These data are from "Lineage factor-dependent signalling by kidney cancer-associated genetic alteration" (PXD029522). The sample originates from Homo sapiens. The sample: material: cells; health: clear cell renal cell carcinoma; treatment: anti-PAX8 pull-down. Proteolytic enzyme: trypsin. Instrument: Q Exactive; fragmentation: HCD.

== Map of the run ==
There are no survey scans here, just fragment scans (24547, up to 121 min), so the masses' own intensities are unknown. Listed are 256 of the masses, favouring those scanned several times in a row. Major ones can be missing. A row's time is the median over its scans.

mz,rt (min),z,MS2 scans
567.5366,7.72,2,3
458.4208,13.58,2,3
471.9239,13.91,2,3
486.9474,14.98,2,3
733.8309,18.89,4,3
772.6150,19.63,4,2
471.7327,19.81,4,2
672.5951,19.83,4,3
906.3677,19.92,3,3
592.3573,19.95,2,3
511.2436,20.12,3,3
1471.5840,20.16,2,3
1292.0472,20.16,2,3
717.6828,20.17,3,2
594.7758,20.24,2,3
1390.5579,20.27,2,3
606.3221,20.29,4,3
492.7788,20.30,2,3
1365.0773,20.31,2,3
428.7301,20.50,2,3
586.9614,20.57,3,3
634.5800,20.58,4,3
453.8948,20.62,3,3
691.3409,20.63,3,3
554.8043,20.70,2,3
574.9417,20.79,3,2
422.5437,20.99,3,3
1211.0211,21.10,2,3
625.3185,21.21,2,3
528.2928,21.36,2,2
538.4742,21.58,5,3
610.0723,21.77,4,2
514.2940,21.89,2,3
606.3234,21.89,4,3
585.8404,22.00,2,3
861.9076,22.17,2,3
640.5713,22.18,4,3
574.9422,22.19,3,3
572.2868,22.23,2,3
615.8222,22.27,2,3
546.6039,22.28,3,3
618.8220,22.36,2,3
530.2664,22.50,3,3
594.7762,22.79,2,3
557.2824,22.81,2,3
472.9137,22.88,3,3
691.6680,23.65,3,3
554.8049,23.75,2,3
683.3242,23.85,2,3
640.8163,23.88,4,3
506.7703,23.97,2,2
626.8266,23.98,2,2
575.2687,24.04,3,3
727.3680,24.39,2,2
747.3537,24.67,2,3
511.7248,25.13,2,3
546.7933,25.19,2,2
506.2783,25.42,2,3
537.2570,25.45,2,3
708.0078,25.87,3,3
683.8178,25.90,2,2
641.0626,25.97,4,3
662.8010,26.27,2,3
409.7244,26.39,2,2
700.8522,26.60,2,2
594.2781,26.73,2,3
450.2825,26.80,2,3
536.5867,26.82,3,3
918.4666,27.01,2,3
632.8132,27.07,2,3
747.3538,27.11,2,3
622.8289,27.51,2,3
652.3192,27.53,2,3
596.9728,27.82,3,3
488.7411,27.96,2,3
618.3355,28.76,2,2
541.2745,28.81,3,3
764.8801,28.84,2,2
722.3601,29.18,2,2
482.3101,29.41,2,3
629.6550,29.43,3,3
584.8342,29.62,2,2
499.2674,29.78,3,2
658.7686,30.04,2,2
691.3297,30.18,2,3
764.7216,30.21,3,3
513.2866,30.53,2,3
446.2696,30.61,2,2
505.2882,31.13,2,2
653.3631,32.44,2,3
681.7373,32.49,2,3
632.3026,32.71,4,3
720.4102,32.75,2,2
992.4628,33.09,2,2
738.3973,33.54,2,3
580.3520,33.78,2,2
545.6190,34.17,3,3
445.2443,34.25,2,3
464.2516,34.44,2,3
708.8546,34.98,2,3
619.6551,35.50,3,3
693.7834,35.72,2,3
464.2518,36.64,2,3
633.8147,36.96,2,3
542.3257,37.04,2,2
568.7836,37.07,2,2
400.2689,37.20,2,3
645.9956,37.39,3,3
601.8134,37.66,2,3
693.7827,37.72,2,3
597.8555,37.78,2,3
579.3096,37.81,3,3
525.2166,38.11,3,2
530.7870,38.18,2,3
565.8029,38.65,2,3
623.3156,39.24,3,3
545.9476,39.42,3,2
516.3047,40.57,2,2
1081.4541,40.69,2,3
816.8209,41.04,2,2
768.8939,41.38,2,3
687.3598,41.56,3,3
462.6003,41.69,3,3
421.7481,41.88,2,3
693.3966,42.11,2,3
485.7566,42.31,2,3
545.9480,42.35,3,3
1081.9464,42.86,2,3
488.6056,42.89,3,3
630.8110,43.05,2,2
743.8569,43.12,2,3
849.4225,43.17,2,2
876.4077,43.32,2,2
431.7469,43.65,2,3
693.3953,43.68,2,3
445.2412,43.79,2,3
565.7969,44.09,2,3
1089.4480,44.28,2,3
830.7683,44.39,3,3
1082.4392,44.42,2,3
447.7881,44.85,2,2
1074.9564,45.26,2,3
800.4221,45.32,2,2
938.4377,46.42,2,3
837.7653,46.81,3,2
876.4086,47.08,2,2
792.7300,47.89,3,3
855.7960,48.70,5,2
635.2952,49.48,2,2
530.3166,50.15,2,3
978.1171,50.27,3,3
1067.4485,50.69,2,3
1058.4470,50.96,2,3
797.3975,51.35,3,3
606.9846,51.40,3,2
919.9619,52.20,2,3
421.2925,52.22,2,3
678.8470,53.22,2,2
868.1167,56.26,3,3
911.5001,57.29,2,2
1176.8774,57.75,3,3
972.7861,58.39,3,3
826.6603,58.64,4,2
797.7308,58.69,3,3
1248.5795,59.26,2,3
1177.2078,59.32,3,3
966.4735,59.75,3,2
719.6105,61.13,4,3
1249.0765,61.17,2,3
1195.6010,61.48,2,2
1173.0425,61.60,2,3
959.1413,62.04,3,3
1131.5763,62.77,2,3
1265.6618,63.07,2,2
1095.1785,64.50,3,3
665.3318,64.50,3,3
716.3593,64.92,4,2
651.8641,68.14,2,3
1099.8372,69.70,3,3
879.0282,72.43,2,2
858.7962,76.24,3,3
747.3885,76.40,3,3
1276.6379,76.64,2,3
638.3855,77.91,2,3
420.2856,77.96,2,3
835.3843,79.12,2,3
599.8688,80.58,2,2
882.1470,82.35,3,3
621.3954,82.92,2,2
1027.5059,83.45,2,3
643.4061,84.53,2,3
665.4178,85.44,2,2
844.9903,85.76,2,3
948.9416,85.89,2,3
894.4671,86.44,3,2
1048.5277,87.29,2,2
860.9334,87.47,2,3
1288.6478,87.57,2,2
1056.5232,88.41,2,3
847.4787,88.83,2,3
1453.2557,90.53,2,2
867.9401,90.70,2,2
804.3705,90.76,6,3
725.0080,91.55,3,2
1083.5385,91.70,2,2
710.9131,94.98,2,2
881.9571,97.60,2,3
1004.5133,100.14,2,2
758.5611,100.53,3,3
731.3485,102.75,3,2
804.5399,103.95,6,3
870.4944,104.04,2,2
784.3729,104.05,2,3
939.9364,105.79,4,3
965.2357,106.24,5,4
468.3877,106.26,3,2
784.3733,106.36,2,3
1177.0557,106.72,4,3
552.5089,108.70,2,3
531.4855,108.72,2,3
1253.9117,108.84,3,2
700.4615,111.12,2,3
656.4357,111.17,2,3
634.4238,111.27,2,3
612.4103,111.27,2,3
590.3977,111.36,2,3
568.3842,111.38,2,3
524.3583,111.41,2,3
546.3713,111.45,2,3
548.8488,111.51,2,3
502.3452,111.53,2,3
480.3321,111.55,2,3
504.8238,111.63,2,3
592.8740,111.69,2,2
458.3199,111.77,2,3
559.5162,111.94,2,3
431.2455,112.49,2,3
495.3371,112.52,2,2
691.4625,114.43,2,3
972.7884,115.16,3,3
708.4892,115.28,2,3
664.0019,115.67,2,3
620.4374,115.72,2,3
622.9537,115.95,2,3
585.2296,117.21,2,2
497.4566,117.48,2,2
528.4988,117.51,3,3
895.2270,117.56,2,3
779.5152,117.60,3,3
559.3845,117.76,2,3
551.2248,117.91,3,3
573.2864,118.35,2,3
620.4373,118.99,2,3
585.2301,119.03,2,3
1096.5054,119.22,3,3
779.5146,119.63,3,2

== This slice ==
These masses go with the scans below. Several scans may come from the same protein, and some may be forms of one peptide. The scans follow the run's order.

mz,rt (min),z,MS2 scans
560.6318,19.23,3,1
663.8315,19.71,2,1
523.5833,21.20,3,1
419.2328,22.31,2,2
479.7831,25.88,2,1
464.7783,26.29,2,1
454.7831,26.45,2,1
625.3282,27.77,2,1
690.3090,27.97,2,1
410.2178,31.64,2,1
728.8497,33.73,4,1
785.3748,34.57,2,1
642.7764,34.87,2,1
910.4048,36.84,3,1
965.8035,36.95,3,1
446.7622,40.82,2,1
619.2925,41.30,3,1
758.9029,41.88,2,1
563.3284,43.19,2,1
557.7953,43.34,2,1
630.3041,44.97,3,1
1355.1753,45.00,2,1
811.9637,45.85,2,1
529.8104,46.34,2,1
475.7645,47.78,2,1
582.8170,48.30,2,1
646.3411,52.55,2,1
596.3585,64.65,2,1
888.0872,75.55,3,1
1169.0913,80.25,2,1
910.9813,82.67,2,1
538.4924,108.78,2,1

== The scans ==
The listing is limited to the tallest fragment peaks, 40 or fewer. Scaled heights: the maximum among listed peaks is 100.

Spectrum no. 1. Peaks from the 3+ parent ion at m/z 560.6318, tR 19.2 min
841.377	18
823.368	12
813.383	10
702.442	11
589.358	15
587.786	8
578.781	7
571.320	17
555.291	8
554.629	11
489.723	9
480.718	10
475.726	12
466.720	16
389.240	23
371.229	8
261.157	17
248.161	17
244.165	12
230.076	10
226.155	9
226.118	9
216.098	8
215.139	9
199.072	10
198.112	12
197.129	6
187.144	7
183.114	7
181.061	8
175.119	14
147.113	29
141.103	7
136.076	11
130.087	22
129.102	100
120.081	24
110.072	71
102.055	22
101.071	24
Peak assignments:
y1-H2O 129.102
imm H 110.072
y1 147.113
imm Q 101.071
y2 389.240
y1-NH3 130.087
a1 102.055
b8 841.377
y4 589.358
b8-H2O 823.368
y5 702.442
precursor-H2O^3+ 554.629
a8 813.383
b9-H2O^2+ 480.718
PGA internal 226.118
b9^2+ 489.723
y2-H2O 371.229
b11-H2O^2+ 587.786
Candidate peptides:
1) EDSQRPGAHLTVK[Glutaryl]K: 0.40
From: Heterogeneous nuclear ribonucleoprotein A1 (HNRNPA1, P09651) (or a close relative), if the peptide is right

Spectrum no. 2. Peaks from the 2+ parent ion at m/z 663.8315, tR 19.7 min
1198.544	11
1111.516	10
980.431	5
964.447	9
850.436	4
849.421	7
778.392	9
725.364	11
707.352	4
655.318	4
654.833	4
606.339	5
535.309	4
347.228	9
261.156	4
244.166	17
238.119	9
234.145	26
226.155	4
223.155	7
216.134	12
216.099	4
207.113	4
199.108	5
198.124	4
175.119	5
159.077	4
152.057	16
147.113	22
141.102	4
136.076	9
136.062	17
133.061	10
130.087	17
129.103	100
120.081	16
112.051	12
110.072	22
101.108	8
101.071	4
Peak assignments:
y1-H2O 129.103
y2 234.145
y1 147.113
y1-NH3 130.087
imm F 120.081
b2 216.134
y12 1198.544
y11 1111.516
y10 964.447
y8 778.392
y3 347.228
a1 101.108
y9 849.421
b10 980.431
b2-NH3 199.108
y6 606.339
b2-H2O 198.124
AS internal 159.077
y5 535.309
GAS internal 216.099
precursor-NH3^2+ 655.318
precursor-H2O^2+ 654.833
Candidate peptides:
1) KSFDAN[Deamidated]GASTLSK: 0.95
From: WW domain-containing adapter protein with coiled-coil (WAC, Q9BTA9)

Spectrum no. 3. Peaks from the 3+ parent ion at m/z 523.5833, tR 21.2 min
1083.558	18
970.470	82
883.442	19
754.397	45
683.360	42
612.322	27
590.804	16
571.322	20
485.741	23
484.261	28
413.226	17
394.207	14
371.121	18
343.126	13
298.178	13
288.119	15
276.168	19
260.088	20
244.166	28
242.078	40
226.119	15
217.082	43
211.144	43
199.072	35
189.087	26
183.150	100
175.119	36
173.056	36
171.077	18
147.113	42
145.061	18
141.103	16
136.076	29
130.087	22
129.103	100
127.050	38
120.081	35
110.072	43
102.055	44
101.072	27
Peak assignments:
PL-CO internal 183.150
y9 970.470
y7 754.397
imm E 102.055
imm H 110.072
PL internal 211.144
SE internal 217.082
y6 683.360
b3-H2O 242.078
b2 173.056
y1 175.119
SE-H2O internal 199.072
y4 484.261
imm Q 101.072
y5 612.322
SE-CO internal 189.087
y9^2+ 485.741
b3 260.088
y8 883.442
y2 276.168
b4-H2O 371.121
y10 1083.558
a2 145.061
y3 413.226
y11^2+ 590.804
SEA internal 288.119
PLS internal 298.178
Candidate peptides:
1) GDSEPLSEAAQAHTR: 0.99
From: E3 ubiquitin-protein ligase BRE1B (RNF40, O75150)

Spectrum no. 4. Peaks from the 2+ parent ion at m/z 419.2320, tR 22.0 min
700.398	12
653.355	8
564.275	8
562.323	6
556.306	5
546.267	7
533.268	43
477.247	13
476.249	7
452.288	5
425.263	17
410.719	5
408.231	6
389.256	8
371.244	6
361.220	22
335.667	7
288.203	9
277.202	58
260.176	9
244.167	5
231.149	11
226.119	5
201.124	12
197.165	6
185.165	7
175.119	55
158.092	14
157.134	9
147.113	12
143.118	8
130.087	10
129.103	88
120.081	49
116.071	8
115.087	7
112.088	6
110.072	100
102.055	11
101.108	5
Peak assignments:
imm H 110.072
y1 175.119
y3 361.220
y1-NH3 158.092
b4 477.247
y6 700.398
b5 564.275
b5-H2O 546.267
imm R-NH3 112.088
precursor-NH3^2+ 410.719
Candidate peptides:
1) HLPQ[Deamidated]SVR: 0.95
From: Pre-mRNA-processing factor 6 (PRPF6, O94906)

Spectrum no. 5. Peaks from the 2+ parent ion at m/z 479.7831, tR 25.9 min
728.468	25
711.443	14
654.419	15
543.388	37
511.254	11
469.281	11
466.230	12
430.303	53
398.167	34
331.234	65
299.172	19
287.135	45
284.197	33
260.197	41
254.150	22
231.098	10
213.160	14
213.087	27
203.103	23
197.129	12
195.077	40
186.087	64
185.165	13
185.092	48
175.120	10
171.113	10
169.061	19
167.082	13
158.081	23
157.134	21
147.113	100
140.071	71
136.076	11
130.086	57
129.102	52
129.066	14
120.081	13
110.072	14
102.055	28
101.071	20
Peak assignments:
y1 147.113
y3 331.234
GQ internal 186.087
y1-NH3 130.086
y4 430.303
y1-H2O 129.102
TGQ internal 287.135
y2 260.197
y5 543.388
b4-H2O 398.167
IVA internal 284.197
a1 102.055
b2-H2O 213.087
y7 728.468
a2 203.103
imm Q 101.071
GQI internal 299.172
y6-NH3 654.419
y7-NH3 711.443
IV internal 213.160
IV-CO internal 185.165
b5-H2O 511.254
VA internal 171.113
b2 231.098
Candidate peptides:
1) ETGQIVAIK: 0.98
From: Serine/threonine-protein kinase 4 (STK4, Q13043) (or a close relative)

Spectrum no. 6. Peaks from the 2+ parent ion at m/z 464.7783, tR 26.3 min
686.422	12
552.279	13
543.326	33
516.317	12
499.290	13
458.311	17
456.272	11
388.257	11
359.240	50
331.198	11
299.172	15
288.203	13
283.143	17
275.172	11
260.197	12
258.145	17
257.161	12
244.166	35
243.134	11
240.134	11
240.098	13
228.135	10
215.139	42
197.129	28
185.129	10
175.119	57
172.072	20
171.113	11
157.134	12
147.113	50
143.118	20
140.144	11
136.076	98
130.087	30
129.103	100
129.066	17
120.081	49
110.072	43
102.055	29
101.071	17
Peak assignments:
y1-H2O 129.103
y1 147.113
a2 215.139
y1-NH3 130.087
a1 102.055
imm Q 101.071
y2-NH3 258.145
AVQ internal 299.172
y4-NH3 499.290
y2-H2O 257.161
y6 686.422
y4 516.317
b2 243.134
y3 388.257
y2 275.172
Candidate peptides:
1) ELAVQIQK: 0.99
From: Eukaryotic initiation factor 4A-III (EIF4A3, P38919)

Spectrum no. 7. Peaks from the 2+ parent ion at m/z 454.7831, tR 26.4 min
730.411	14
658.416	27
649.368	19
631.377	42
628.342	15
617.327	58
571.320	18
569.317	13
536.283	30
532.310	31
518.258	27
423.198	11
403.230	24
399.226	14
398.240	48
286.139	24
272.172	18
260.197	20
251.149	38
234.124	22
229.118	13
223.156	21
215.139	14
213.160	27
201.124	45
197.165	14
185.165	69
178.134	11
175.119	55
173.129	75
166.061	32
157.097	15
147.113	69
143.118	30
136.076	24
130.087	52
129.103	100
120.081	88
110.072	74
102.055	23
Peak assignments:
y1-H2O 129.103
imm H 110.072
y1 147.113
y1-NH3 130.087
y7^2+ 398.240
b2 251.149
b5 536.283
y6 658.416
GVE internal 286.139
imm E 102.055
a2 223.156
y2 260.197
b6 649.368
GVEL internal 399.226
HGVE internal 423.198
Candidate peptides:
1) LHGVELLK: 0.99
From: Transient receptor potential cation channel subfamily M member 7 (TRPM7, Q96QT4)

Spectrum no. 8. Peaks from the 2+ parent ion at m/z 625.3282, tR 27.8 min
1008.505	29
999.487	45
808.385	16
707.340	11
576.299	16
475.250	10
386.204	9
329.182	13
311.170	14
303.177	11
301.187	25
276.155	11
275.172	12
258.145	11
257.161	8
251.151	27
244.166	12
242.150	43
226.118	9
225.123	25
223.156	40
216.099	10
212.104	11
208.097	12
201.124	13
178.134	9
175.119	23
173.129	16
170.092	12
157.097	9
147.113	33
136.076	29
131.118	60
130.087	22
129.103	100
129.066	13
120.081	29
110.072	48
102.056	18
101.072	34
Peak assignments:
y1-H2O 129.103
b2 242.150
imm Q 101.072
y1 147.113
y9 1008.505
b2-NH3 225.123
a3 301.187
y1-NH3 130.087
imm E 102.056
y7 808.385
y5 576.299
b3-H2O 311.170
b3 329.182
y2 275.172
y6 707.340
y2-NH3 258.145
y4 475.250
y3-H2O 386.204
y2-H2O 257.161
Candidate peptides:
1) LQSLTMTAEQK: 0.99
From: Neuron navigator 2 (NAV2, Q8IVL1) (or a close relative)

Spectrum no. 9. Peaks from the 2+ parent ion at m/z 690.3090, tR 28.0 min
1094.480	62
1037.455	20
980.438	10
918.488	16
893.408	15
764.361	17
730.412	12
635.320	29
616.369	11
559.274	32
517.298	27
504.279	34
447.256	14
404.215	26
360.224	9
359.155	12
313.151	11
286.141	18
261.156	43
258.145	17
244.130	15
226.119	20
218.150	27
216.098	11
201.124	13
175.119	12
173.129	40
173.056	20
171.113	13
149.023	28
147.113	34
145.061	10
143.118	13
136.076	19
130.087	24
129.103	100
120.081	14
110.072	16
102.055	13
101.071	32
Peak assignments:
y1-H2O 129.103
y11 1094.480
y2 261.156
y1 147.113
y5 504.279
y6 635.320
y1-NH3 130.087
y10 1037.455
b2 173.056
b3 286.141
y7 764.361
a3 258.145
y2-NH3 244.130
y8 893.408
y4 447.256
GL internal 171.113
imm E 102.055
GL-CO internal 143.118
a2 145.061
y9 980.438
y3 360.224
Candidate peptides:
1) DGLGGSEEMGSVNK: 0.99
From: Isoform 5 of Immunoglobulin-like and fibronectin type III domain-containing protein 1 (IGFN1, Q86VF2-5)

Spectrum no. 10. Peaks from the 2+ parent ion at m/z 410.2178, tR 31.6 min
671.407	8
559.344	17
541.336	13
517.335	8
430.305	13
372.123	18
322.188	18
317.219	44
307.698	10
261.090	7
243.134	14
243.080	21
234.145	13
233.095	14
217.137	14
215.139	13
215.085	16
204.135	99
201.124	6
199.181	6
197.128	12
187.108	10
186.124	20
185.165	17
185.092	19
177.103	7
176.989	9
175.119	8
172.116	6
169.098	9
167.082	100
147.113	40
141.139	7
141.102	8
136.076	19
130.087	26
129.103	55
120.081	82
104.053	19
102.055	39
Peak assignments:
y2 204.135
y1-H2O 129.103
y3 317.219
y1 147.113
a1 102.055
y1-NH3 130.087
b2-H2O 243.080
y2-H2O 186.124
imm M 104.053
b3-H2O 372.123
y5 559.344
EL internal 243.134
a2 233.095
y4 430.305
y5-H2O 541.336
EL-CO internal 215.139
y2-NH3 187.108
b2 261.090
Candidate peptides:
1) EMELLGK: 0.99
From: Autophagy-related protein 16-1 (ATG16L1, Q676U5)

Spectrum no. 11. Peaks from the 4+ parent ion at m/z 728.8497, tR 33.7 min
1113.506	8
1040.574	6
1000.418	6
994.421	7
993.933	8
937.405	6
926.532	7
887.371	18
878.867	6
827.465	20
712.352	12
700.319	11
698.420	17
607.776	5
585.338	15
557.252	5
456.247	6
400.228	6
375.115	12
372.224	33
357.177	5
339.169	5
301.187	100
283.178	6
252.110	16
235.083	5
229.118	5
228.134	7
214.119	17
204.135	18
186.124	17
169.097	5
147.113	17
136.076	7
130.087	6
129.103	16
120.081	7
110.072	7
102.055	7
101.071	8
Peak assignments:
y3 301.187
y4 372.224
y8 827.465
b16^2+ 887.371
y2 204.135
y1 147.113
y7 698.420
y2-H2O 186.124
VN internal 214.119
y1-H2O 129.103
b2 252.110
y6 585.338
N[Deamidated]SGD internal 375.115
b12^2+ 700.319
imm Q 101.071
b18^2+ 993.933
b9 1113.506
IN internal 228.134
imm H 110.072
y9 926.532
imm E 102.055
y1-NH3 130.087
NVEI internal 456.247
y3-H2O 283.178
y10 1040.574
b8 1000.418
b16-NH3^2+ 878.867
AP internal 169.097
b2-NH3 235.083
EIN-H2O internal 339.169
b9^2+ 557.252
EIN internal 357.177
b10^2+ 607.776
VE internal 229.118
Candidate peptides:
1) NHKEEM[Oxidation]SQLTGQN[Deamidated]SGDVNVEINVAPGK: 0.90
From: Keratin, type I cytoskeletal 9 (KRT9, P35527) (or a close relative), a common contaminant

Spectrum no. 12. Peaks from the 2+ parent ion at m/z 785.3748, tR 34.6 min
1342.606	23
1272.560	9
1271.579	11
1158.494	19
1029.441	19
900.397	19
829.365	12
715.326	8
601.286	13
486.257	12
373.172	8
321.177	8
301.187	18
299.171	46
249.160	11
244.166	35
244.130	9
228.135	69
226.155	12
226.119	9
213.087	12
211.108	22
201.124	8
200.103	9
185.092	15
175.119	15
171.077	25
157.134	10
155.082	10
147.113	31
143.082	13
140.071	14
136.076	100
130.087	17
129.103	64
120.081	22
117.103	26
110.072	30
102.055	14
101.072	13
Peak assignments:
b2 228.135
y1-H2O 129.103
b3 299.171
y1 147.113
y12 1342.606
b2-NH3 211.108
y10 1158.494
y8 900.397
y9 1029.441
y1-NH3 130.087
imm E 102.055
y5 601.286
imm Q 101.072
y4 486.257
y7 829.365
y11 1271.579
y2 244.130
QA internal 200.103
y2-H2O 226.119
y6 715.326
y3 373.172
Candidate peptides:
1) VQALEEANNDLEN[Ammonia-loss]K: 0.75
From: Keratin, type I cytoskeletal 9 (KRT9, P35527) (or a close relative), a common contaminant, if the peptide is right

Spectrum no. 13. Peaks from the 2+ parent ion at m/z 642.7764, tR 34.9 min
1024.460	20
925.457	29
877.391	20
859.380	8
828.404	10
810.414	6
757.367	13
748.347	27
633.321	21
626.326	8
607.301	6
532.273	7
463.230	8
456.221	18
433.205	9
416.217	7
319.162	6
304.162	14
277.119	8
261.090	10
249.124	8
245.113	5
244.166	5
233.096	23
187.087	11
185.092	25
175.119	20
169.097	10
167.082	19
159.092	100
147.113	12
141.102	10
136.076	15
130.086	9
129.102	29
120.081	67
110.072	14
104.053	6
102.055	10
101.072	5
Peak assignments:
imm F 120.081
y6 748.347
a2 233.096
y5 633.321
y8 1024.460
y1 175.119
y7 877.391
y2 304.162
b2 261.090
a1 102.055
y3 433.205
y7-H2O 859.380
y4 532.273
imm M 104.053
Candidate peptides:
1) EMFEDTVEER: 0.99
From: Histone-binding protein RBBP7 (RBBP7, Q16576)

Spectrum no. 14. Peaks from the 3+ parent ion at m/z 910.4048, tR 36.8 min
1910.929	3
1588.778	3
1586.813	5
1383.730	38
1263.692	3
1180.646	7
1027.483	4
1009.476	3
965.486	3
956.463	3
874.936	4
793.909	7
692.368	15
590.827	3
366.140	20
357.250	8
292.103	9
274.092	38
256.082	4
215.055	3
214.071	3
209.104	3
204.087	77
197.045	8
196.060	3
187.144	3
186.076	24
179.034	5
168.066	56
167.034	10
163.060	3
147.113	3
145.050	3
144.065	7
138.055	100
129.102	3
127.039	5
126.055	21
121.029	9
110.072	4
Peak assignments:
HexNAc fragment 138.055
HexNAc 204.087
HexNAc-2H2O 168.066
NeuAc-H2O 274.092
Y1 1383.730
HexNAc-H2O 186.076
HexHexNAc 366.140
Y1^2+ 692.368
NeuAc 292.103
y3 357.250
Y2^2+ 793.909
Y0 1180.646
HexNAc fragment 144.065
Y2 1586.813
imm H 110.072
Y3^2+ 874.936
Y0^2+ 590.827
Y4 1910.929
y1-H2O 129.102
y1 147.113
b2 209.104
Candidate peptides:
1) HAN[Glycan:HexNAc3Hex4NeuAc1]WTLTPLK: 0.90
From: Serum paraoxonase/arylesterase 1 (PON1, P27169)

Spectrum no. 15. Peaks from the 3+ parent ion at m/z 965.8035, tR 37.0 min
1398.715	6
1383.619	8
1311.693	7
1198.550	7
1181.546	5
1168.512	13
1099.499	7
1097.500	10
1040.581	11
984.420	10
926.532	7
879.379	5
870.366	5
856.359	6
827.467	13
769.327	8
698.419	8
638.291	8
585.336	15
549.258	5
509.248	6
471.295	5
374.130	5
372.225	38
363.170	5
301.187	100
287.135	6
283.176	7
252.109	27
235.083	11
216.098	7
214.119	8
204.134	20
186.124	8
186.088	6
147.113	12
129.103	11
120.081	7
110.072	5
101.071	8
Relative to scan 11, the neutral mass is about 16.98 Da lighter. The peaks in common include that scan's y2, y3, y4, y6, y7, y8, y9 and y10.
Peak assignments:
y3 301.187
y4 372.225
b2 252.109
y2 204.134
y6 585.336
y8 827.467
y1 147.113
y1-H2O 129.103
y10 1040.581
b2-NH3 235.083
b8 984.420
b9 1097.500
y7 698.419
imm Q 101.071
VN internal 214.119
b12 1383.619
b6 769.327
b5 638.291
y2-H2O 186.124
y13 1311.693
y3-H2O 283.176
y9 926.532
b20^2+ 1099.499
SQ internal 216.098
b10 1198.550
b4 509.248
GQ internal 186.088
b7 856.359
y14 1398.715
TGQ internal 287.135
NSGD internal 374.130
b16-NH3^2+ 870.366
b9^2+ 549.258
imm H 110.072
y5 471.295
Candidate peptides:
1) NHKEEMSQLTGQNSGDVNVEINVAPGK: 0.99
From: Keratin, type I cytoskeletal 9 (KRT9, P35527) (or a close relative), a common contaminant

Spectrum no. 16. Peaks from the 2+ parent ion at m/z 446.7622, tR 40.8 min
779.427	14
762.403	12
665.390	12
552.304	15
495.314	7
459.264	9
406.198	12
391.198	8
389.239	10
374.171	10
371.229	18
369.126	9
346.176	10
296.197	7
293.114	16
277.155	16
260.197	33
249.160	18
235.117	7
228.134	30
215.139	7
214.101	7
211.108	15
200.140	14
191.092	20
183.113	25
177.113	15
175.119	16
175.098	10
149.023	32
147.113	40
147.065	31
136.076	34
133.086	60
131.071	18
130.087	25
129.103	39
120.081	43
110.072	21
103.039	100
Peak assignments:
y1 147.113
y1-H2O 129.103
imm Y 136.076
y2 260.197
b2 228.134
y1-NH3 130.087
y3-H2O 371.229
b2-NH3 211.108
y4 552.304
y6 779.427
a2 200.140
y5 665.390
y6-NH3 762.403
LYE internal 406.198
y3 389.239
NLY internal 391.198
Candidate peptides:
1) LNLYELK: 0.95
From: Proteasome subunit beta type-3 (PSMB3, P49720)

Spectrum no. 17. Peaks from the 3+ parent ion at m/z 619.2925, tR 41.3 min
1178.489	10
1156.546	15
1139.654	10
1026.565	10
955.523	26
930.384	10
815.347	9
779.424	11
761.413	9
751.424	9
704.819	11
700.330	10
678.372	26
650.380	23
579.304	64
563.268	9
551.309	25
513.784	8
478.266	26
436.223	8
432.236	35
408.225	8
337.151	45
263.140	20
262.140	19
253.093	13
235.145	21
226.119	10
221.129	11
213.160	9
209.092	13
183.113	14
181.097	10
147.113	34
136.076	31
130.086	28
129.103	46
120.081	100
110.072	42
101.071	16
Peak assignments:
imm F 120.081
b5 579.304
y1-H2O 129.103
imm H 110.072
b4 432.236
y1 147.113
y1-NH3 130.086
b6 678.372
a5 551.309
a6 650.380
y2 262.140
b10 1156.546
DH internal 253.093
b7 779.424
b12^2+ 704.819
y8 930.384
y10 1178.489
y6 700.330
y5 563.268
y7 815.347
a7 751.424
b7-H2O 761.413
Candidate peptides:
1) RGFAFVTFDDHDSVDK: 0.99
From: Heterogeneous nuclear ribonucleoprotein A1 (HNRNPA1, P09651) (or a close relative)

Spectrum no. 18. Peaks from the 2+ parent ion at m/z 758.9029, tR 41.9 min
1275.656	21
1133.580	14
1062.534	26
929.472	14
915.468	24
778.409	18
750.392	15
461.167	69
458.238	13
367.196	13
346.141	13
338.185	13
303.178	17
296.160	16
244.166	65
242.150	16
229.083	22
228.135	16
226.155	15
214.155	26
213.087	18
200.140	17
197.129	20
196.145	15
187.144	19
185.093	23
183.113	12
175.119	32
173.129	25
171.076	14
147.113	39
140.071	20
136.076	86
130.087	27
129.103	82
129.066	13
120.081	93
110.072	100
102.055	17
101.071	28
Peak assignments:
imm H 110.072
imm F 120.081
y1 175.119
a1 101.071
y8 1062.534
a2 214.155
y7 915.468
y11 1275.656
y6 778.409
imm E 102.055
b3-NH3 296.160
b2 242.150
precursor-NH3^2+ 750.392
y9 1133.580
y7^2+ 458.238
b4-NH3 367.196
Candidate peptides:
1) QLAAAFHEEFVVR: 0.99
From: RNA-binding protein FXR1 (FXR1, P51114)

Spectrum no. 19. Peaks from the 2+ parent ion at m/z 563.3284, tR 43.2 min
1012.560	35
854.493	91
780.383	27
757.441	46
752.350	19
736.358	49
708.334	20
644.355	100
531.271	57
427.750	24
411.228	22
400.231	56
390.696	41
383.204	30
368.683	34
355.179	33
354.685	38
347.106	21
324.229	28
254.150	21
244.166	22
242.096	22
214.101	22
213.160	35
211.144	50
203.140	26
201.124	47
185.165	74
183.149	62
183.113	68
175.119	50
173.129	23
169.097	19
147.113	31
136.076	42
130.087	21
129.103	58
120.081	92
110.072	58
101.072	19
Peak assignments:
y5 644.355
y7 854.493
b2-H2O 183.113
PL-CO internal 183.149
y4 531.271
y3 400.231
y1 175.119
PL internal 211.144
b2 201.124
y6 757.441
y9 1012.560
y3-NH3 383.204
PLL internal 324.229
y7^2+ 427.750
a2 173.129
a3 244.166
b3-H2O 254.150
AP internal 169.097
imm Q 101.072
Candidate peptides:
1) ISAPLLMPQR: 0.99
From: Class E basic helix-loop-helix protein 40 (BHLHE40, O14503)

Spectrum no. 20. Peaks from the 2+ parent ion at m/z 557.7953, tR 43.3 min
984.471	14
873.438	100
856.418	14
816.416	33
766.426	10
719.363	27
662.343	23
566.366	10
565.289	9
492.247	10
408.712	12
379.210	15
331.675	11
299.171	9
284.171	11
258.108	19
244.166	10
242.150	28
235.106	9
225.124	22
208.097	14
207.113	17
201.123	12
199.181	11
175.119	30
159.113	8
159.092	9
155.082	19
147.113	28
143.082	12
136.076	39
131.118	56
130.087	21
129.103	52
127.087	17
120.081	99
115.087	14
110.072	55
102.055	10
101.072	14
Peak assignments:
y8 873.438
imm F 120.081
y7 816.416
y1 175.119
b2 242.150
y6 719.363
y5 662.343
b2-NH3 225.124
GP internal 155.082
GP-CO internal 127.087
y3 379.210
imm Q 101.072
y9-NH3 984.471
y8-NH3 856.418
y7^2+ 408.712
y5^2+ 331.675
imm W 159.092
y4 565.289
b3 299.171
Candidate peptides:
1) LQGPGPWGFR: 0.99
From: PDZ and LIM domain protein 1 (PDLIM1, O00151)

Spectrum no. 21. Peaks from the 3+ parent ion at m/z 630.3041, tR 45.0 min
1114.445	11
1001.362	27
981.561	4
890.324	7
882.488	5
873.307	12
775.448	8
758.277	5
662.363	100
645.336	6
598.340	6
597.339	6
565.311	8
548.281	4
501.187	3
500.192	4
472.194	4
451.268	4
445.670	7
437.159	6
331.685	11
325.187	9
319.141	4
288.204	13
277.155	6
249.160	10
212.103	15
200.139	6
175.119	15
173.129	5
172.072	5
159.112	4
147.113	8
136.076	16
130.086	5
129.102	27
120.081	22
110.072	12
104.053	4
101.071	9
Peak assignments:
y5 662.363
b9 1001.362
imm Y 136.076
y1 175.119
PN internal 212.103
imm H 110.072
b8 873.307
y5^2+ 331.685
b10 1114.445
LY-CO internal 249.160
imm Q 101.071
IPN internal 325.187
y6 775.448
y4 565.311
LY internal 277.155
y5-NH3 645.336
b8^2+ 437.159
b7 758.277
imm M 104.053
y3 451.268
b5 500.192
y4-NH3 548.281
a5 472.194
b9^2+ 501.187
Candidate peptides:
1) SGMSHEEDQLIPNLYR: 0.99
From: Pre-mRNA-processing-splicing factor 8 (PRPF8, Q6P2Q9)

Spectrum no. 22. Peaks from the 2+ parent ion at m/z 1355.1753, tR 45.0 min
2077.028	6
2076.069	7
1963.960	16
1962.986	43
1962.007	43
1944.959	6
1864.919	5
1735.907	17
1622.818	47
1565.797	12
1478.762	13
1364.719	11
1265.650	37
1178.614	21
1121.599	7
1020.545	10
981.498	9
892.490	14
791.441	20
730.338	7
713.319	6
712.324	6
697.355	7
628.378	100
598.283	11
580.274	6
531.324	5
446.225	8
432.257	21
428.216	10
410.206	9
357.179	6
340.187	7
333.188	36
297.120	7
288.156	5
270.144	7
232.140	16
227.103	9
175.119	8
Peak assignments:
y6 628.378
y16 1622.818
y19 1962.007
y12 1265.650
y3 333.188
y11 1178.614
y4 432.257
y7 791.441
y17 1735.907
y2 232.140
y8 892.490
y14 1478.762
y15 1565.797
PELGSN internal 598.283
y13 1364.719
b5-H2O 428.216
y9 1020.545
y19^2+ 981.498
PE internal 227.103
y1 175.119
b5 446.225
b3-H2O 270.144
y10 1121.599
b8-H2O 730.338
PEL internal 340.187
y19-NH3 1944.959
b4-H2O 357.179
y5 531.324
b3 288.156
Candidate peptides:
1) SSLSASTNPELGSNVSGTQTYPVVTGR: 0.99
From: Paired box protein Pax-2 (PAX2, Q02962)

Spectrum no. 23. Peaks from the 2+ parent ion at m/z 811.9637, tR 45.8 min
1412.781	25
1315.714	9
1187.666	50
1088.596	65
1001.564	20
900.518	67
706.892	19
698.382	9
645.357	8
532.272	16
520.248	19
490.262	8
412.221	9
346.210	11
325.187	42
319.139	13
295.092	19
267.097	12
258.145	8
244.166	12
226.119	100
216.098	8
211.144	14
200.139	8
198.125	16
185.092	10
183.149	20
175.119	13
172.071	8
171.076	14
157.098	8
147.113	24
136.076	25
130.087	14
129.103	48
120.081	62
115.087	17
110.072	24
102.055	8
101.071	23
Peak assignments: no assignments
Candidate peptides: no peptide assigned

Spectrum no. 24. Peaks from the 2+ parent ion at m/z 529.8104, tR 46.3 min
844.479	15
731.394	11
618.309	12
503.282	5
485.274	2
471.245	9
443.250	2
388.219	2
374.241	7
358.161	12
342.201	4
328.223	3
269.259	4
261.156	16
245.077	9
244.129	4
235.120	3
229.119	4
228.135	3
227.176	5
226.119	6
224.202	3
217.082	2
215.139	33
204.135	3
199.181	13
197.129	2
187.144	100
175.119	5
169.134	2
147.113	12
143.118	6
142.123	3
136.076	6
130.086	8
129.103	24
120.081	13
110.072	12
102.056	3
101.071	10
Peak assignments:
a2 187.144
b2 215.139
y1-H2O 129.103
y2 261.156
y7 844.479
LL-CO internal 199.181
y5 618.309
y1 147.113
IDE internal 358.161
y6 731.394
LIDE internal 471.245
DE internal 245.077
y1-NH3 130.086
y3 374.241
LL internal 227.176
y4 503.282
ID internal 229.119
y2-NH3 244.129
LID internal 342.201
b3 328.223
imm E 102.056
LN internal 228.135
b2-H2O 197.129
DE-CO internal 217.082
y4-H2O 485.274
Candidate peptides:
1) TLLIDELNK: 0.99
From: Anillin (ANLN, Q9NQW6)

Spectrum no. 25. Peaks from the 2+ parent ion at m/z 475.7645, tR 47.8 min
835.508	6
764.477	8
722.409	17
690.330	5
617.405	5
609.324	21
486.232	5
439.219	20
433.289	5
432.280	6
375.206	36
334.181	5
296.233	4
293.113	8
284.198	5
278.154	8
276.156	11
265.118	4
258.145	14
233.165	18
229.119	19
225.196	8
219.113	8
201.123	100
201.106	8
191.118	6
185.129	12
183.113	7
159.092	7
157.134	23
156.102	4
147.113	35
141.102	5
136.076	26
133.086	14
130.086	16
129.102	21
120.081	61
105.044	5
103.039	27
Peak assignments:
a2 201.123
y1 147.113
imm Y 136.076
y1-H2O 129.102
y5 609.324
y3 439.219
b2 229.119
y6 722.409
y1-NH3 130.086
y2-H2O 258.145
y2 276.156
YE internal 293.113
LLG internal 284.198
YE-CO internal 265.118
Candidate peptides:
1) DLLGIYEK: 0.99
From: Phosphatidylinositol-glycan-specific phospholipase D (GPLD1, P80108)

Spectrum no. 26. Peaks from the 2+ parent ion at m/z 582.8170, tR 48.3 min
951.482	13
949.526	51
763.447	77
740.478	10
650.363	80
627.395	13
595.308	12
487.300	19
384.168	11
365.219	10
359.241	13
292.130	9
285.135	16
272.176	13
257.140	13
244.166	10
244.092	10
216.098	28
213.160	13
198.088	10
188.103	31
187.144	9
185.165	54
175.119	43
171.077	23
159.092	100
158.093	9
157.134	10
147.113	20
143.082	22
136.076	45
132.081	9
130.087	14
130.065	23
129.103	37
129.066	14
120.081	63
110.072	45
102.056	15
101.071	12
Peak assignments:
imm W 159.092
y5 650.363
y6 763.447
y7 949.526
imm Y 136.076
y1 175.119
a2 188.103
b2 216.098
y4 487.300
y3 359.241
imm Q 101.071
b3-H2O 384.168
b2-H2O 198.088
y1-NH3 158.093
YQ internal 292.130
Candidate peptides:
1) NTWLYQALR: 0.90
From: C-terminal-binding protein 2 (CTBP2, P56545)

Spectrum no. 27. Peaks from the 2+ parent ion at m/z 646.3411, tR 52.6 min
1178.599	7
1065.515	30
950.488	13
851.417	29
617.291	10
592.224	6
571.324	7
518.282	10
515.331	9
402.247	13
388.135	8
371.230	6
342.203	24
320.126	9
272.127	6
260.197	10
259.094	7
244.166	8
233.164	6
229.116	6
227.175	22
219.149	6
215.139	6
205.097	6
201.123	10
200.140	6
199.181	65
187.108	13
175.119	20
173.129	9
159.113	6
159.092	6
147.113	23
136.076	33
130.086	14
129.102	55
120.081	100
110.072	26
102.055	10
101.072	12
Peak assignments:
imm F 120.081
a2 199.181
y1-H2O 129.102
y9 1065.515
y7 851.417
b3 342.203
y1 147.113
b2 227.175
y1-NH3 130.086
y8 950.488
imm E 102.055
y2 260.197
y4 518.282
EEE internal 388.135
EE internal 259.094
y10 1178.599
y3-H2O 371.230
DVG internal 272.127
GF internal 205.097
Candidate peptides:
1) ILDVGFEEELK: 0.99
From: ATP-dependent RNA helicase DDX18 (DDX18, Q9NVP1)

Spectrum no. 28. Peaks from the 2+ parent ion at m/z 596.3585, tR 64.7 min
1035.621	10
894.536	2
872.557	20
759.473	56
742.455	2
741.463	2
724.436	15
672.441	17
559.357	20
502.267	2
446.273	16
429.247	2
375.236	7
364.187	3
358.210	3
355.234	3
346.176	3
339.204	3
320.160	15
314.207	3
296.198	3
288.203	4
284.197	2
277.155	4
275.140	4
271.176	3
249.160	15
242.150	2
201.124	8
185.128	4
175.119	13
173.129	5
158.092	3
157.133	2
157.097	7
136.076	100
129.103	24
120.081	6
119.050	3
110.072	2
Peak assignments:
imm Y 136.076
y7 759.473
a2 129.103
y8 872.557
y5 559.357
y6 672.441
y4 446.273
YL-CO internal 249.160
b3 320.160
y1 175.119
y9 1035.621
LS internal 201.124
y3 375.236
b2 157.097
LS-CO internal 173.129
YL internal 277.155
y2 288.203
LA internal 185.128
YLS-H2O internal 346.176
YLS internal 364.187
y3-NH3 358.210
y1-NH3 158.092
y2-NH3 271.176
LSL internal 314.207
LSL-H2O internal 296.198
LA-CO internal 157.133
y4-NH3 429.247
y7-H2O 741.463
b5-H2O 502.267
Candidate peptides:
1) GVYLSLLASLR: 0.99
From: Superkiller complex protein 2 (SKIC2, Q15477)

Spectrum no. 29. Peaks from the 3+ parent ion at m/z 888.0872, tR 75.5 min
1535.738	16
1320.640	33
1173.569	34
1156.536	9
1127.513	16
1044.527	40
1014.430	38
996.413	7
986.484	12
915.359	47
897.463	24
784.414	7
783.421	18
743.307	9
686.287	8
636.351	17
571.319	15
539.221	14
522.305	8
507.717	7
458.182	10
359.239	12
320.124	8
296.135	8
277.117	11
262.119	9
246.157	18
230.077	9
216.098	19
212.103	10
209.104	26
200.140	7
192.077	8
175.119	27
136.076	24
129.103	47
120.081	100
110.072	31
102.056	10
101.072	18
Peak assignments:
imm F 120.081
b10 915.359
y8 1044.527
b11 1014.430
y9 1173.569
y10 1320.640
imm H 110.072
y1 175.119
b2 209.104
y7 897.463
imm Y 136.076
SQ internal 216.098
y2 246.157
y6 783.421
imm Q 101.072
y5 636.351
y12 1535.738
b12 1127.513
b6 539.221
y3 359.239
FE internal 277.117
imm E 102.056
b10^2+ 458.182
GGD internal 230.077
FN internal 262.119
y9-NH3 1156.536
b8 743.307
b3 296.135
GDF internal 320.124
y4 522.305
b7 686.287
b11-H2O 996.413
b11^2+ 507.717
Candidate peptides:
1) AHSAGDFGGDVLSQFEFNFNYLAR: 0.99
From: Phosphatidylinositol-glycan-specific phospholipase D (GPLD1, P80108)

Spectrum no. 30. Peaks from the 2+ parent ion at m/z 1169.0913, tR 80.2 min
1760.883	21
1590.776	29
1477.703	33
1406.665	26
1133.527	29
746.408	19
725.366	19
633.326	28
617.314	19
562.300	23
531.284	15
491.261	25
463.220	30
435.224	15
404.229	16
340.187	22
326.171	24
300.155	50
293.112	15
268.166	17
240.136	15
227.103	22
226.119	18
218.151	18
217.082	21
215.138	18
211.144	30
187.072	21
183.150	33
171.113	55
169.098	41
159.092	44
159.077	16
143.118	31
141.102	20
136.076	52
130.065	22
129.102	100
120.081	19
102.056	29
Peak assignments:
y1-H2O 129.102
b2 171.113
imm Y 136.076
b3 300.155
imm W 159.092
a2 143.118
imm E 102.056
y10 1133.527
y4 491.261
y5 562.300
y6 725.366
y2 218.151
y3 404.229
IYAS internal 435.224
Candidate peptides:
1) GLEWIGIIYASGSTYYASWAK as its M+1 isotope: 0.90

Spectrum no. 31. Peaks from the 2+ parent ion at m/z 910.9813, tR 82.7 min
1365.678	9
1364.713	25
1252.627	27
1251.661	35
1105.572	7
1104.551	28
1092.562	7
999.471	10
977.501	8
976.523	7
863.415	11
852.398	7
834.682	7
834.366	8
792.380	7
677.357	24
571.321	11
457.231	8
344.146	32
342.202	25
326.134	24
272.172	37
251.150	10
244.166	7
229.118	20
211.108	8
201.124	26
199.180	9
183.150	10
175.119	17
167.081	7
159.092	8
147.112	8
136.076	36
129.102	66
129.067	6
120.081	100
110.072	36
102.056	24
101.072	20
Peak assignments:
imm F 120.081
y2 272.172
imm Y 136.076
y10 1251.661
b3 344.146
y9 1104.551
a2 201.124
DIL internal 342.202
y11 1364.713
a1 102.056
y5 677.357
b3-H2O 326.134
imm Q 101.072
b2 229.118
y1 175.119
y7 863.415
b2-H2O 211.108
b4 457.231
y6 792.380
y8 976.523
Candidate peptides:
1) EVDILFQLADLYEPR: 0.99
From: Electrogenic aspartate/glutamate antiporter SLC25A13, mitochondrial (SLC25A13, Q9UJS0)

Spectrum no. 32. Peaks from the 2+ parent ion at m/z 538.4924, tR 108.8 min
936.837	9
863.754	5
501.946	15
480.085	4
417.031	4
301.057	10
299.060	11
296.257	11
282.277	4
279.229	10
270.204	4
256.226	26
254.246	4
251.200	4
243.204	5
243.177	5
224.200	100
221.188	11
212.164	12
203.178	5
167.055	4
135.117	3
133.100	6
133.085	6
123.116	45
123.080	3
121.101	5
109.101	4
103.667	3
Peak assignments: no assignments
Candidate peptides: not identified

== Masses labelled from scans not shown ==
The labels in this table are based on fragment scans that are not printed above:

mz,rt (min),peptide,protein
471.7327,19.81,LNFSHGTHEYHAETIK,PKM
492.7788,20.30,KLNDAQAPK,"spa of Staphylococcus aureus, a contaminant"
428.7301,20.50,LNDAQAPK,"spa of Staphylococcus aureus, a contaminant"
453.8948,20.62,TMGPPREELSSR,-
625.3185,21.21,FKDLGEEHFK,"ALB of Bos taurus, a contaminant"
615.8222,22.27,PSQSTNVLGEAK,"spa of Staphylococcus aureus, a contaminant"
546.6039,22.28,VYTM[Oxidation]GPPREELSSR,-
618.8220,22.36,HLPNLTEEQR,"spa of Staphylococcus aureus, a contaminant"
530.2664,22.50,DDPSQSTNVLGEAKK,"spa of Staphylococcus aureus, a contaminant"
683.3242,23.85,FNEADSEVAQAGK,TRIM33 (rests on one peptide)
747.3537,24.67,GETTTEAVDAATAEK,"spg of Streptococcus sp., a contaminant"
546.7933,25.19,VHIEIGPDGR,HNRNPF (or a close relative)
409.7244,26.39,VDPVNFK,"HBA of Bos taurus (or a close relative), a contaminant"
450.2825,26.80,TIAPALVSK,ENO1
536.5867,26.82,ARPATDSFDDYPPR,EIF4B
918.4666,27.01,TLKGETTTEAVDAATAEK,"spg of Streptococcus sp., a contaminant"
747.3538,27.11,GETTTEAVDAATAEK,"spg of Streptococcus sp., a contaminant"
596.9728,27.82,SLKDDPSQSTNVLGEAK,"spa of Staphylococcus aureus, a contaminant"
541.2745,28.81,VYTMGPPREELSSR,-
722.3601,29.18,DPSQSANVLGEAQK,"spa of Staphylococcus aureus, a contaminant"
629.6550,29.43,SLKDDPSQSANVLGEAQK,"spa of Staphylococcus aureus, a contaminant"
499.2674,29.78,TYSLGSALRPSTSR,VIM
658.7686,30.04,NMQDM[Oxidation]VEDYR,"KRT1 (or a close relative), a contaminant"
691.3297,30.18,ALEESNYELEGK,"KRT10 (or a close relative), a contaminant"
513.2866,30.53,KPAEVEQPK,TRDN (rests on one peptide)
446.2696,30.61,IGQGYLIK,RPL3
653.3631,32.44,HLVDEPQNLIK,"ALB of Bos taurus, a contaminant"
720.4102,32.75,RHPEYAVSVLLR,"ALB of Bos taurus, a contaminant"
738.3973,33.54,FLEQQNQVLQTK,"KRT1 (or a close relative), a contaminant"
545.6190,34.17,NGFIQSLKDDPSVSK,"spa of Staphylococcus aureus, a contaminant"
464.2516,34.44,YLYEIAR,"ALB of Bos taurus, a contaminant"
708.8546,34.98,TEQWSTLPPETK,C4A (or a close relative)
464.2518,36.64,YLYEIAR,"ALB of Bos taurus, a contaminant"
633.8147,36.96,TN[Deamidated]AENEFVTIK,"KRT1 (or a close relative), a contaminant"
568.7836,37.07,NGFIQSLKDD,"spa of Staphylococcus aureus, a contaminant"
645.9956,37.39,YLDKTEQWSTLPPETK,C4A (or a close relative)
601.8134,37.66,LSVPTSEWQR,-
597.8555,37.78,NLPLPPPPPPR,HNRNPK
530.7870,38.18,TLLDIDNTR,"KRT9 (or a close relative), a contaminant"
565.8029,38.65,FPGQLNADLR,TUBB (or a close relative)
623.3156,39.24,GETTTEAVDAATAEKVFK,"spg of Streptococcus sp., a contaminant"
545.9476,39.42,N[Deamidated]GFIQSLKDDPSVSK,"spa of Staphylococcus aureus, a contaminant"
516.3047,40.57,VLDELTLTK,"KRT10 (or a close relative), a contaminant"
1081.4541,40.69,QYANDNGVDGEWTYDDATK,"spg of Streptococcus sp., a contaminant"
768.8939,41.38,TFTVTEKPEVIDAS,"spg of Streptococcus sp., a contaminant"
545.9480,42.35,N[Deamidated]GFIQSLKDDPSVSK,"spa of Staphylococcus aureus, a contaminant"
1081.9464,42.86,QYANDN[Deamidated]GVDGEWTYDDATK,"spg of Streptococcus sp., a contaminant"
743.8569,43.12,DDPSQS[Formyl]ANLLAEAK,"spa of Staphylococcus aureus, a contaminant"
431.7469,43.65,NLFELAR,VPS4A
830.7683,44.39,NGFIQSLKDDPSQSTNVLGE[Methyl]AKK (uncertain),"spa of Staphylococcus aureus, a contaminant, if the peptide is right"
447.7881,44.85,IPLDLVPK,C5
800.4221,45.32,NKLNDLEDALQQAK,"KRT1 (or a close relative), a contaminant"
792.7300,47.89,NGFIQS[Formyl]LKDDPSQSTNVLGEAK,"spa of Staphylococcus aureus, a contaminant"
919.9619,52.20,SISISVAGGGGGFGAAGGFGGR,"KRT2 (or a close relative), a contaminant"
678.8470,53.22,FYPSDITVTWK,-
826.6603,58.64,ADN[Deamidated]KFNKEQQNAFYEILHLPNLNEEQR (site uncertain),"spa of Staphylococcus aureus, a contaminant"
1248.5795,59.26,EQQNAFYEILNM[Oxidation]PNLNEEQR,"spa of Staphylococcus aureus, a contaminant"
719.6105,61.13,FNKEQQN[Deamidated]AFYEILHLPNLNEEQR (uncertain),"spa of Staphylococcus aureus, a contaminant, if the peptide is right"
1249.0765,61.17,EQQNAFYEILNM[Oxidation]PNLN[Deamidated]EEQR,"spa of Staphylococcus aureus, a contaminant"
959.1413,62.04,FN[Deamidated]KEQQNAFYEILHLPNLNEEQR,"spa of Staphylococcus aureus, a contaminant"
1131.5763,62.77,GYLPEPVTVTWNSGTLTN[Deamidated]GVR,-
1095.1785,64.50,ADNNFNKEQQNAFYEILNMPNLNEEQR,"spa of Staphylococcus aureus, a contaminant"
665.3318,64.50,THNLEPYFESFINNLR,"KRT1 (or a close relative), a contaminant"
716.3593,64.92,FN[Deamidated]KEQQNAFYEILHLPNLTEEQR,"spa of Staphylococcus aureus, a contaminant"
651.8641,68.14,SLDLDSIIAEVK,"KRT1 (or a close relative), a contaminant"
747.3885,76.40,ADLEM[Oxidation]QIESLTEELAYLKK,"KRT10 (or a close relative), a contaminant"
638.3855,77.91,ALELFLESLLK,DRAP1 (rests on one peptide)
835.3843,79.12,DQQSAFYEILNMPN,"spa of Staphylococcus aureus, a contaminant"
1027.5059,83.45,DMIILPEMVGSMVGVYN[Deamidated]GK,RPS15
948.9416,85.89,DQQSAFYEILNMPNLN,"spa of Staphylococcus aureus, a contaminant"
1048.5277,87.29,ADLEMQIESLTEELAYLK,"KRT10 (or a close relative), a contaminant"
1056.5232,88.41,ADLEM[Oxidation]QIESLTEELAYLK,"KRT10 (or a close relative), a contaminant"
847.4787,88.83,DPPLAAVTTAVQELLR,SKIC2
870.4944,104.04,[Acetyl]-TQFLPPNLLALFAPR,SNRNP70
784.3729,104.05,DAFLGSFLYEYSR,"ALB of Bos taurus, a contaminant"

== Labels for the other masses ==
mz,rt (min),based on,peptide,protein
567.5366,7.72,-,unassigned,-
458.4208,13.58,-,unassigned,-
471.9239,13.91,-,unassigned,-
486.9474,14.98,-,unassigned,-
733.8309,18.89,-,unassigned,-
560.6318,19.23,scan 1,EDSQRPGAHLTVK[Glutaryl]K (only a guess),"HNRNPA1 (or a close relative), if the peptide is right"
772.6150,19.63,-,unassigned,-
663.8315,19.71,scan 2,KSFDAN[Deamidated]GASTLSK,WAC
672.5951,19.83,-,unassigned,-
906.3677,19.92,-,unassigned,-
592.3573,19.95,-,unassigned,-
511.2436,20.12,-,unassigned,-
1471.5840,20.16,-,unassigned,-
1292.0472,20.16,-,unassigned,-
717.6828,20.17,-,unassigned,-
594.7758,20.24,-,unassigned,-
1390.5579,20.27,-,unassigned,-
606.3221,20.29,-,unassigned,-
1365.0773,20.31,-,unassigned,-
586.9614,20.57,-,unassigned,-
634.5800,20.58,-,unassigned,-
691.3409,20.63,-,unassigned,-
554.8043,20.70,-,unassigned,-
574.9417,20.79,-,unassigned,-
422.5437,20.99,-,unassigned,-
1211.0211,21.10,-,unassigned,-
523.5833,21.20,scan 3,GDSEPLSEAAQAHTR,RNF40
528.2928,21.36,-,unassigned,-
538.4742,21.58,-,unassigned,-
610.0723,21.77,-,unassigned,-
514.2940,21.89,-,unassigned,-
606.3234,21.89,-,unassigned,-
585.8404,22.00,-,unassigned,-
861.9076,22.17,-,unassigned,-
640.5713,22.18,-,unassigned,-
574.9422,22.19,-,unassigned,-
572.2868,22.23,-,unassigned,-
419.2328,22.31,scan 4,HLPQ[Deamidated]SVR,PRPF6
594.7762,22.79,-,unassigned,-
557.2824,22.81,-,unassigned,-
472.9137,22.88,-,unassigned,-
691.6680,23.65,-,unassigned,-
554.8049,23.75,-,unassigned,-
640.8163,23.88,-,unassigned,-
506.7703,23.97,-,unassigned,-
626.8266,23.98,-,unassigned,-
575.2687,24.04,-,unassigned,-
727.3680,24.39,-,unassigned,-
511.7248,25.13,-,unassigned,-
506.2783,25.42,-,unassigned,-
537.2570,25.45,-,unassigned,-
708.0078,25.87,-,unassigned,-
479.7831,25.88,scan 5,ETGQIVAIK,STK4 (or a close relative)
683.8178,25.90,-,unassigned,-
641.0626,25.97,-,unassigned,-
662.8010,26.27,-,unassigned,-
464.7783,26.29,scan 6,ELAVQIQK,EIF4A3
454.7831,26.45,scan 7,LHGVELLK,TRPM7
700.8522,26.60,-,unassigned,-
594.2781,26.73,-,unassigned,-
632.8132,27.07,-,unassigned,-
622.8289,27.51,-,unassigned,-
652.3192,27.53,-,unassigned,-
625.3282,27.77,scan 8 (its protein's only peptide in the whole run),LQSLTMTAEQK,NAV2 (or a close relative) (rests on one peptide)
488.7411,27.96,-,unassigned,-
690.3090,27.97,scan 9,DGLGGSEEMGSVNK,IGFN1
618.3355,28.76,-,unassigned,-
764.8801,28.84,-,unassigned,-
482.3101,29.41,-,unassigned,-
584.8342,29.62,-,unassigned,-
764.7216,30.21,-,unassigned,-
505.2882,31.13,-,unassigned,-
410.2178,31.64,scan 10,EMELLGK,ATG16L1
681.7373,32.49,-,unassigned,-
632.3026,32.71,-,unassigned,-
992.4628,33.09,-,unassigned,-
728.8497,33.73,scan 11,NHKEEM[Oxidation]SQLTGQN[Deamidated]SGDVNVEINVAPGK,"KRT9 (or a close relative), a contaminant"
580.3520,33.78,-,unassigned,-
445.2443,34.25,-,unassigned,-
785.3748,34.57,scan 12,VQALEEANNDLEN[Ammonia-loss]K (uncertain),"KRT9 (or a close relative), a contaminant, if the peptide is right"
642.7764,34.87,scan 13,EMFEDTVEER,RBBP7
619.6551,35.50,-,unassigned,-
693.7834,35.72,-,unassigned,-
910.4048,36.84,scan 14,HAN[Glycan:HexNAc3Hex4NeuAc1]WTLTPLK,PON1
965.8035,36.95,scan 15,NHKEEMSQLTGQNSGDVNVEINVAPGK,"KRT9 (or a close relative), a contaminant"
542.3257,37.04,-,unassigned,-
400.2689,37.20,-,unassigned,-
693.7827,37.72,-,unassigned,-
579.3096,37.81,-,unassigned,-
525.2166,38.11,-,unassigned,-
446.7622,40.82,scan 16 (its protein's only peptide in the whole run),LNLYELK,PSMB3 (rests on one peptide)
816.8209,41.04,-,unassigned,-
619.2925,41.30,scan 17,RGFAFVTFDDHDSVDK,HNRNPA1 (or a close relative)
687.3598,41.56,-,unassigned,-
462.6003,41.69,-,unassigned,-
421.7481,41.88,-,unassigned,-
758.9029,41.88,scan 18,QLAAAFHEEFVVR,FXR1
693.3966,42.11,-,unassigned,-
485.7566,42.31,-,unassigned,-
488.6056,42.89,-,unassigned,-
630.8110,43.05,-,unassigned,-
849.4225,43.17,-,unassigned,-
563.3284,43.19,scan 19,ISAPLLMPQR,BHLHE40
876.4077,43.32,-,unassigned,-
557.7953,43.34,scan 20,LQGPGPWGFR,PDLIM1
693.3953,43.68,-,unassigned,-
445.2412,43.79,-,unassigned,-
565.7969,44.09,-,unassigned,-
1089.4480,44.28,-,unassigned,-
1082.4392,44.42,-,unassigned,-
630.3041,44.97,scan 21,SGMSHEEDQLIPNLYR,PRPF8
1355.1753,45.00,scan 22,SSLSASTNPELGSNVSGTQTYPVVTGR,PAX2
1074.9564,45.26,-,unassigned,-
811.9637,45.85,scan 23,unassigned,-
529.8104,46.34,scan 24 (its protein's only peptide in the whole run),TLLIDELNK,ANLN (rests on one peptide)
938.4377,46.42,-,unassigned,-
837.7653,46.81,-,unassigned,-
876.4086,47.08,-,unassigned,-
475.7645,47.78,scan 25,DLLGIYEK,GPLD1
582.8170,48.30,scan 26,NTWLYQALR,CTBP2
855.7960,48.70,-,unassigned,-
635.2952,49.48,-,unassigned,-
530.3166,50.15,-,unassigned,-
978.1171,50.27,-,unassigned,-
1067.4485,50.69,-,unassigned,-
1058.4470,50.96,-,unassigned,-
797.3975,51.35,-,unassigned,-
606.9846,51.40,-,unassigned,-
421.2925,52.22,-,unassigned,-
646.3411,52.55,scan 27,ILDVGFEEELK,DDX18
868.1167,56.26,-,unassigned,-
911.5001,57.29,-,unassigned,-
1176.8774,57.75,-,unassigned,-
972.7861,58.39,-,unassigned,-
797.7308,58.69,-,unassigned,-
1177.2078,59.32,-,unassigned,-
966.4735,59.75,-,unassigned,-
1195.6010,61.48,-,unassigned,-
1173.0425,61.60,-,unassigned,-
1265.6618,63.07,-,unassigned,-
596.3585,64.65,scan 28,GVYLSLLASLR,SKIC2
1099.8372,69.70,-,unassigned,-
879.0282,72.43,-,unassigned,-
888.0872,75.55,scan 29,AHSAGDFGGDVLSQFEFNFNYLAR,GPLD1
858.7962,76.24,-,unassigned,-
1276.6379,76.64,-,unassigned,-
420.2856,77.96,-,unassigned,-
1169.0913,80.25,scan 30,GLEWIGIIYASGSTYYASWAK as its M+1 isotope,-
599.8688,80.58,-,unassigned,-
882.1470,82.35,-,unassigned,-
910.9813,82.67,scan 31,EVDILFQLADLYEPR,SLC25A13
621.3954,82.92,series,"likely a PEG-type polymer or detergent, one of a series with steps of C2H4O",-
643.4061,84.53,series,"likely a PEG-type polymer or detergent, one of a series with steps of C2H4O",-
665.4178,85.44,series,"likely a PEG-type polymer or detergent, one of a series with steps of C2H4O",-
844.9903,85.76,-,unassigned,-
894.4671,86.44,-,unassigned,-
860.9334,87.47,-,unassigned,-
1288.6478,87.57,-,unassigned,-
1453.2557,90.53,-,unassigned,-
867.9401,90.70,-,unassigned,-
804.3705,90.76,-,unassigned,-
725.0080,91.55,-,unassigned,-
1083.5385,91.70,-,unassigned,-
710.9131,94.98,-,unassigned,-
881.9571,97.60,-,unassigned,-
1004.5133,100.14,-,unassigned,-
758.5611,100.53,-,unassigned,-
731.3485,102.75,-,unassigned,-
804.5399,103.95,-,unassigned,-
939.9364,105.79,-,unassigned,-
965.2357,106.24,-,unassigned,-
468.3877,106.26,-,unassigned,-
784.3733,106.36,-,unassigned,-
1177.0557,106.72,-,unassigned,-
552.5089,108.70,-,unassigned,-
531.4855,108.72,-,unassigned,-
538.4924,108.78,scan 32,unassigned,-
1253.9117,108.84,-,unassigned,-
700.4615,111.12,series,"likely a PEG-type polymer or detergent, one of a series with steps of C2H4O",-
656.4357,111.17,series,"likely a PEG-type polymer or detergent, one of a series with steps of C2H4O",-
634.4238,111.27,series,"likely a PEG-type polymer or detergent, one of a series with steps of C2H4O",-
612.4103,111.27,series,"likely a PEG-type polymer or detergent, one of a series with steps of C2H4O",-
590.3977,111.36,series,"likely a PEG-type polymer or detergent, one of a series with steps of C2H4O",-
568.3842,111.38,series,"likely a PEG-type polymer or detergent, one of a series with steps of C2H4O",-
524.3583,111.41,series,"likely a PEG-type polymer or detergent, one of a series with steps of C2H4O",-
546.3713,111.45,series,"likely a PEG-type polymer or detergent, one of a series with steps of C2H4O",-
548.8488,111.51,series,"likely a PEG-type polymer or detergent, one of a series with steps of C2H4O",-
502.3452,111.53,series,"likely a PEG-type polymer or detergent, one of a series with steps of C2H4O",-
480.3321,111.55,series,"likely a PEG-type polymer or detergent, one of a series with steps of C2H4O",-
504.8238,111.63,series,"likely a PEG-type polymer or detergent, one of a series with steps of C2H4O",-
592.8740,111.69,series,"likely a PEG-type polymer or detergent, one of a series with steps of C2H4O",-
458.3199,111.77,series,"likely a PEG-type polymer or detergent, one of a series with steps of C2H4O",-
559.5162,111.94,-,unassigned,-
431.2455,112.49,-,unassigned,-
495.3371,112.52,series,"likely a PEG-type polymer or detergent, one of a series with steps of C2H4O",-
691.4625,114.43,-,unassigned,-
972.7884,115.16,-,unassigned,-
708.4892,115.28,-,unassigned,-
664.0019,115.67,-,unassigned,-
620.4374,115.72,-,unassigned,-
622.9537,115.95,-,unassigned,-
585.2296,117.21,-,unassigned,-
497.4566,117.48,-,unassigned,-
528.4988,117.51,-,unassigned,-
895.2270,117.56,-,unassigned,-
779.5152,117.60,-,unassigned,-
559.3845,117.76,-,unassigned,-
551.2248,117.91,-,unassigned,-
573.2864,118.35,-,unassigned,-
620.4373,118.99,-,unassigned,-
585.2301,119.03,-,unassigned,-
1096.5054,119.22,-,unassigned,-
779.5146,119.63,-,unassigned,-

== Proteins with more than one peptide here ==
- Scans 25 and 29: 2 peptides of Phosphatidylinositol-glycan-specific phospholipase D (GPLD1, P80108). These scans cover residues 157-180 and 188-195 of its 840 residues.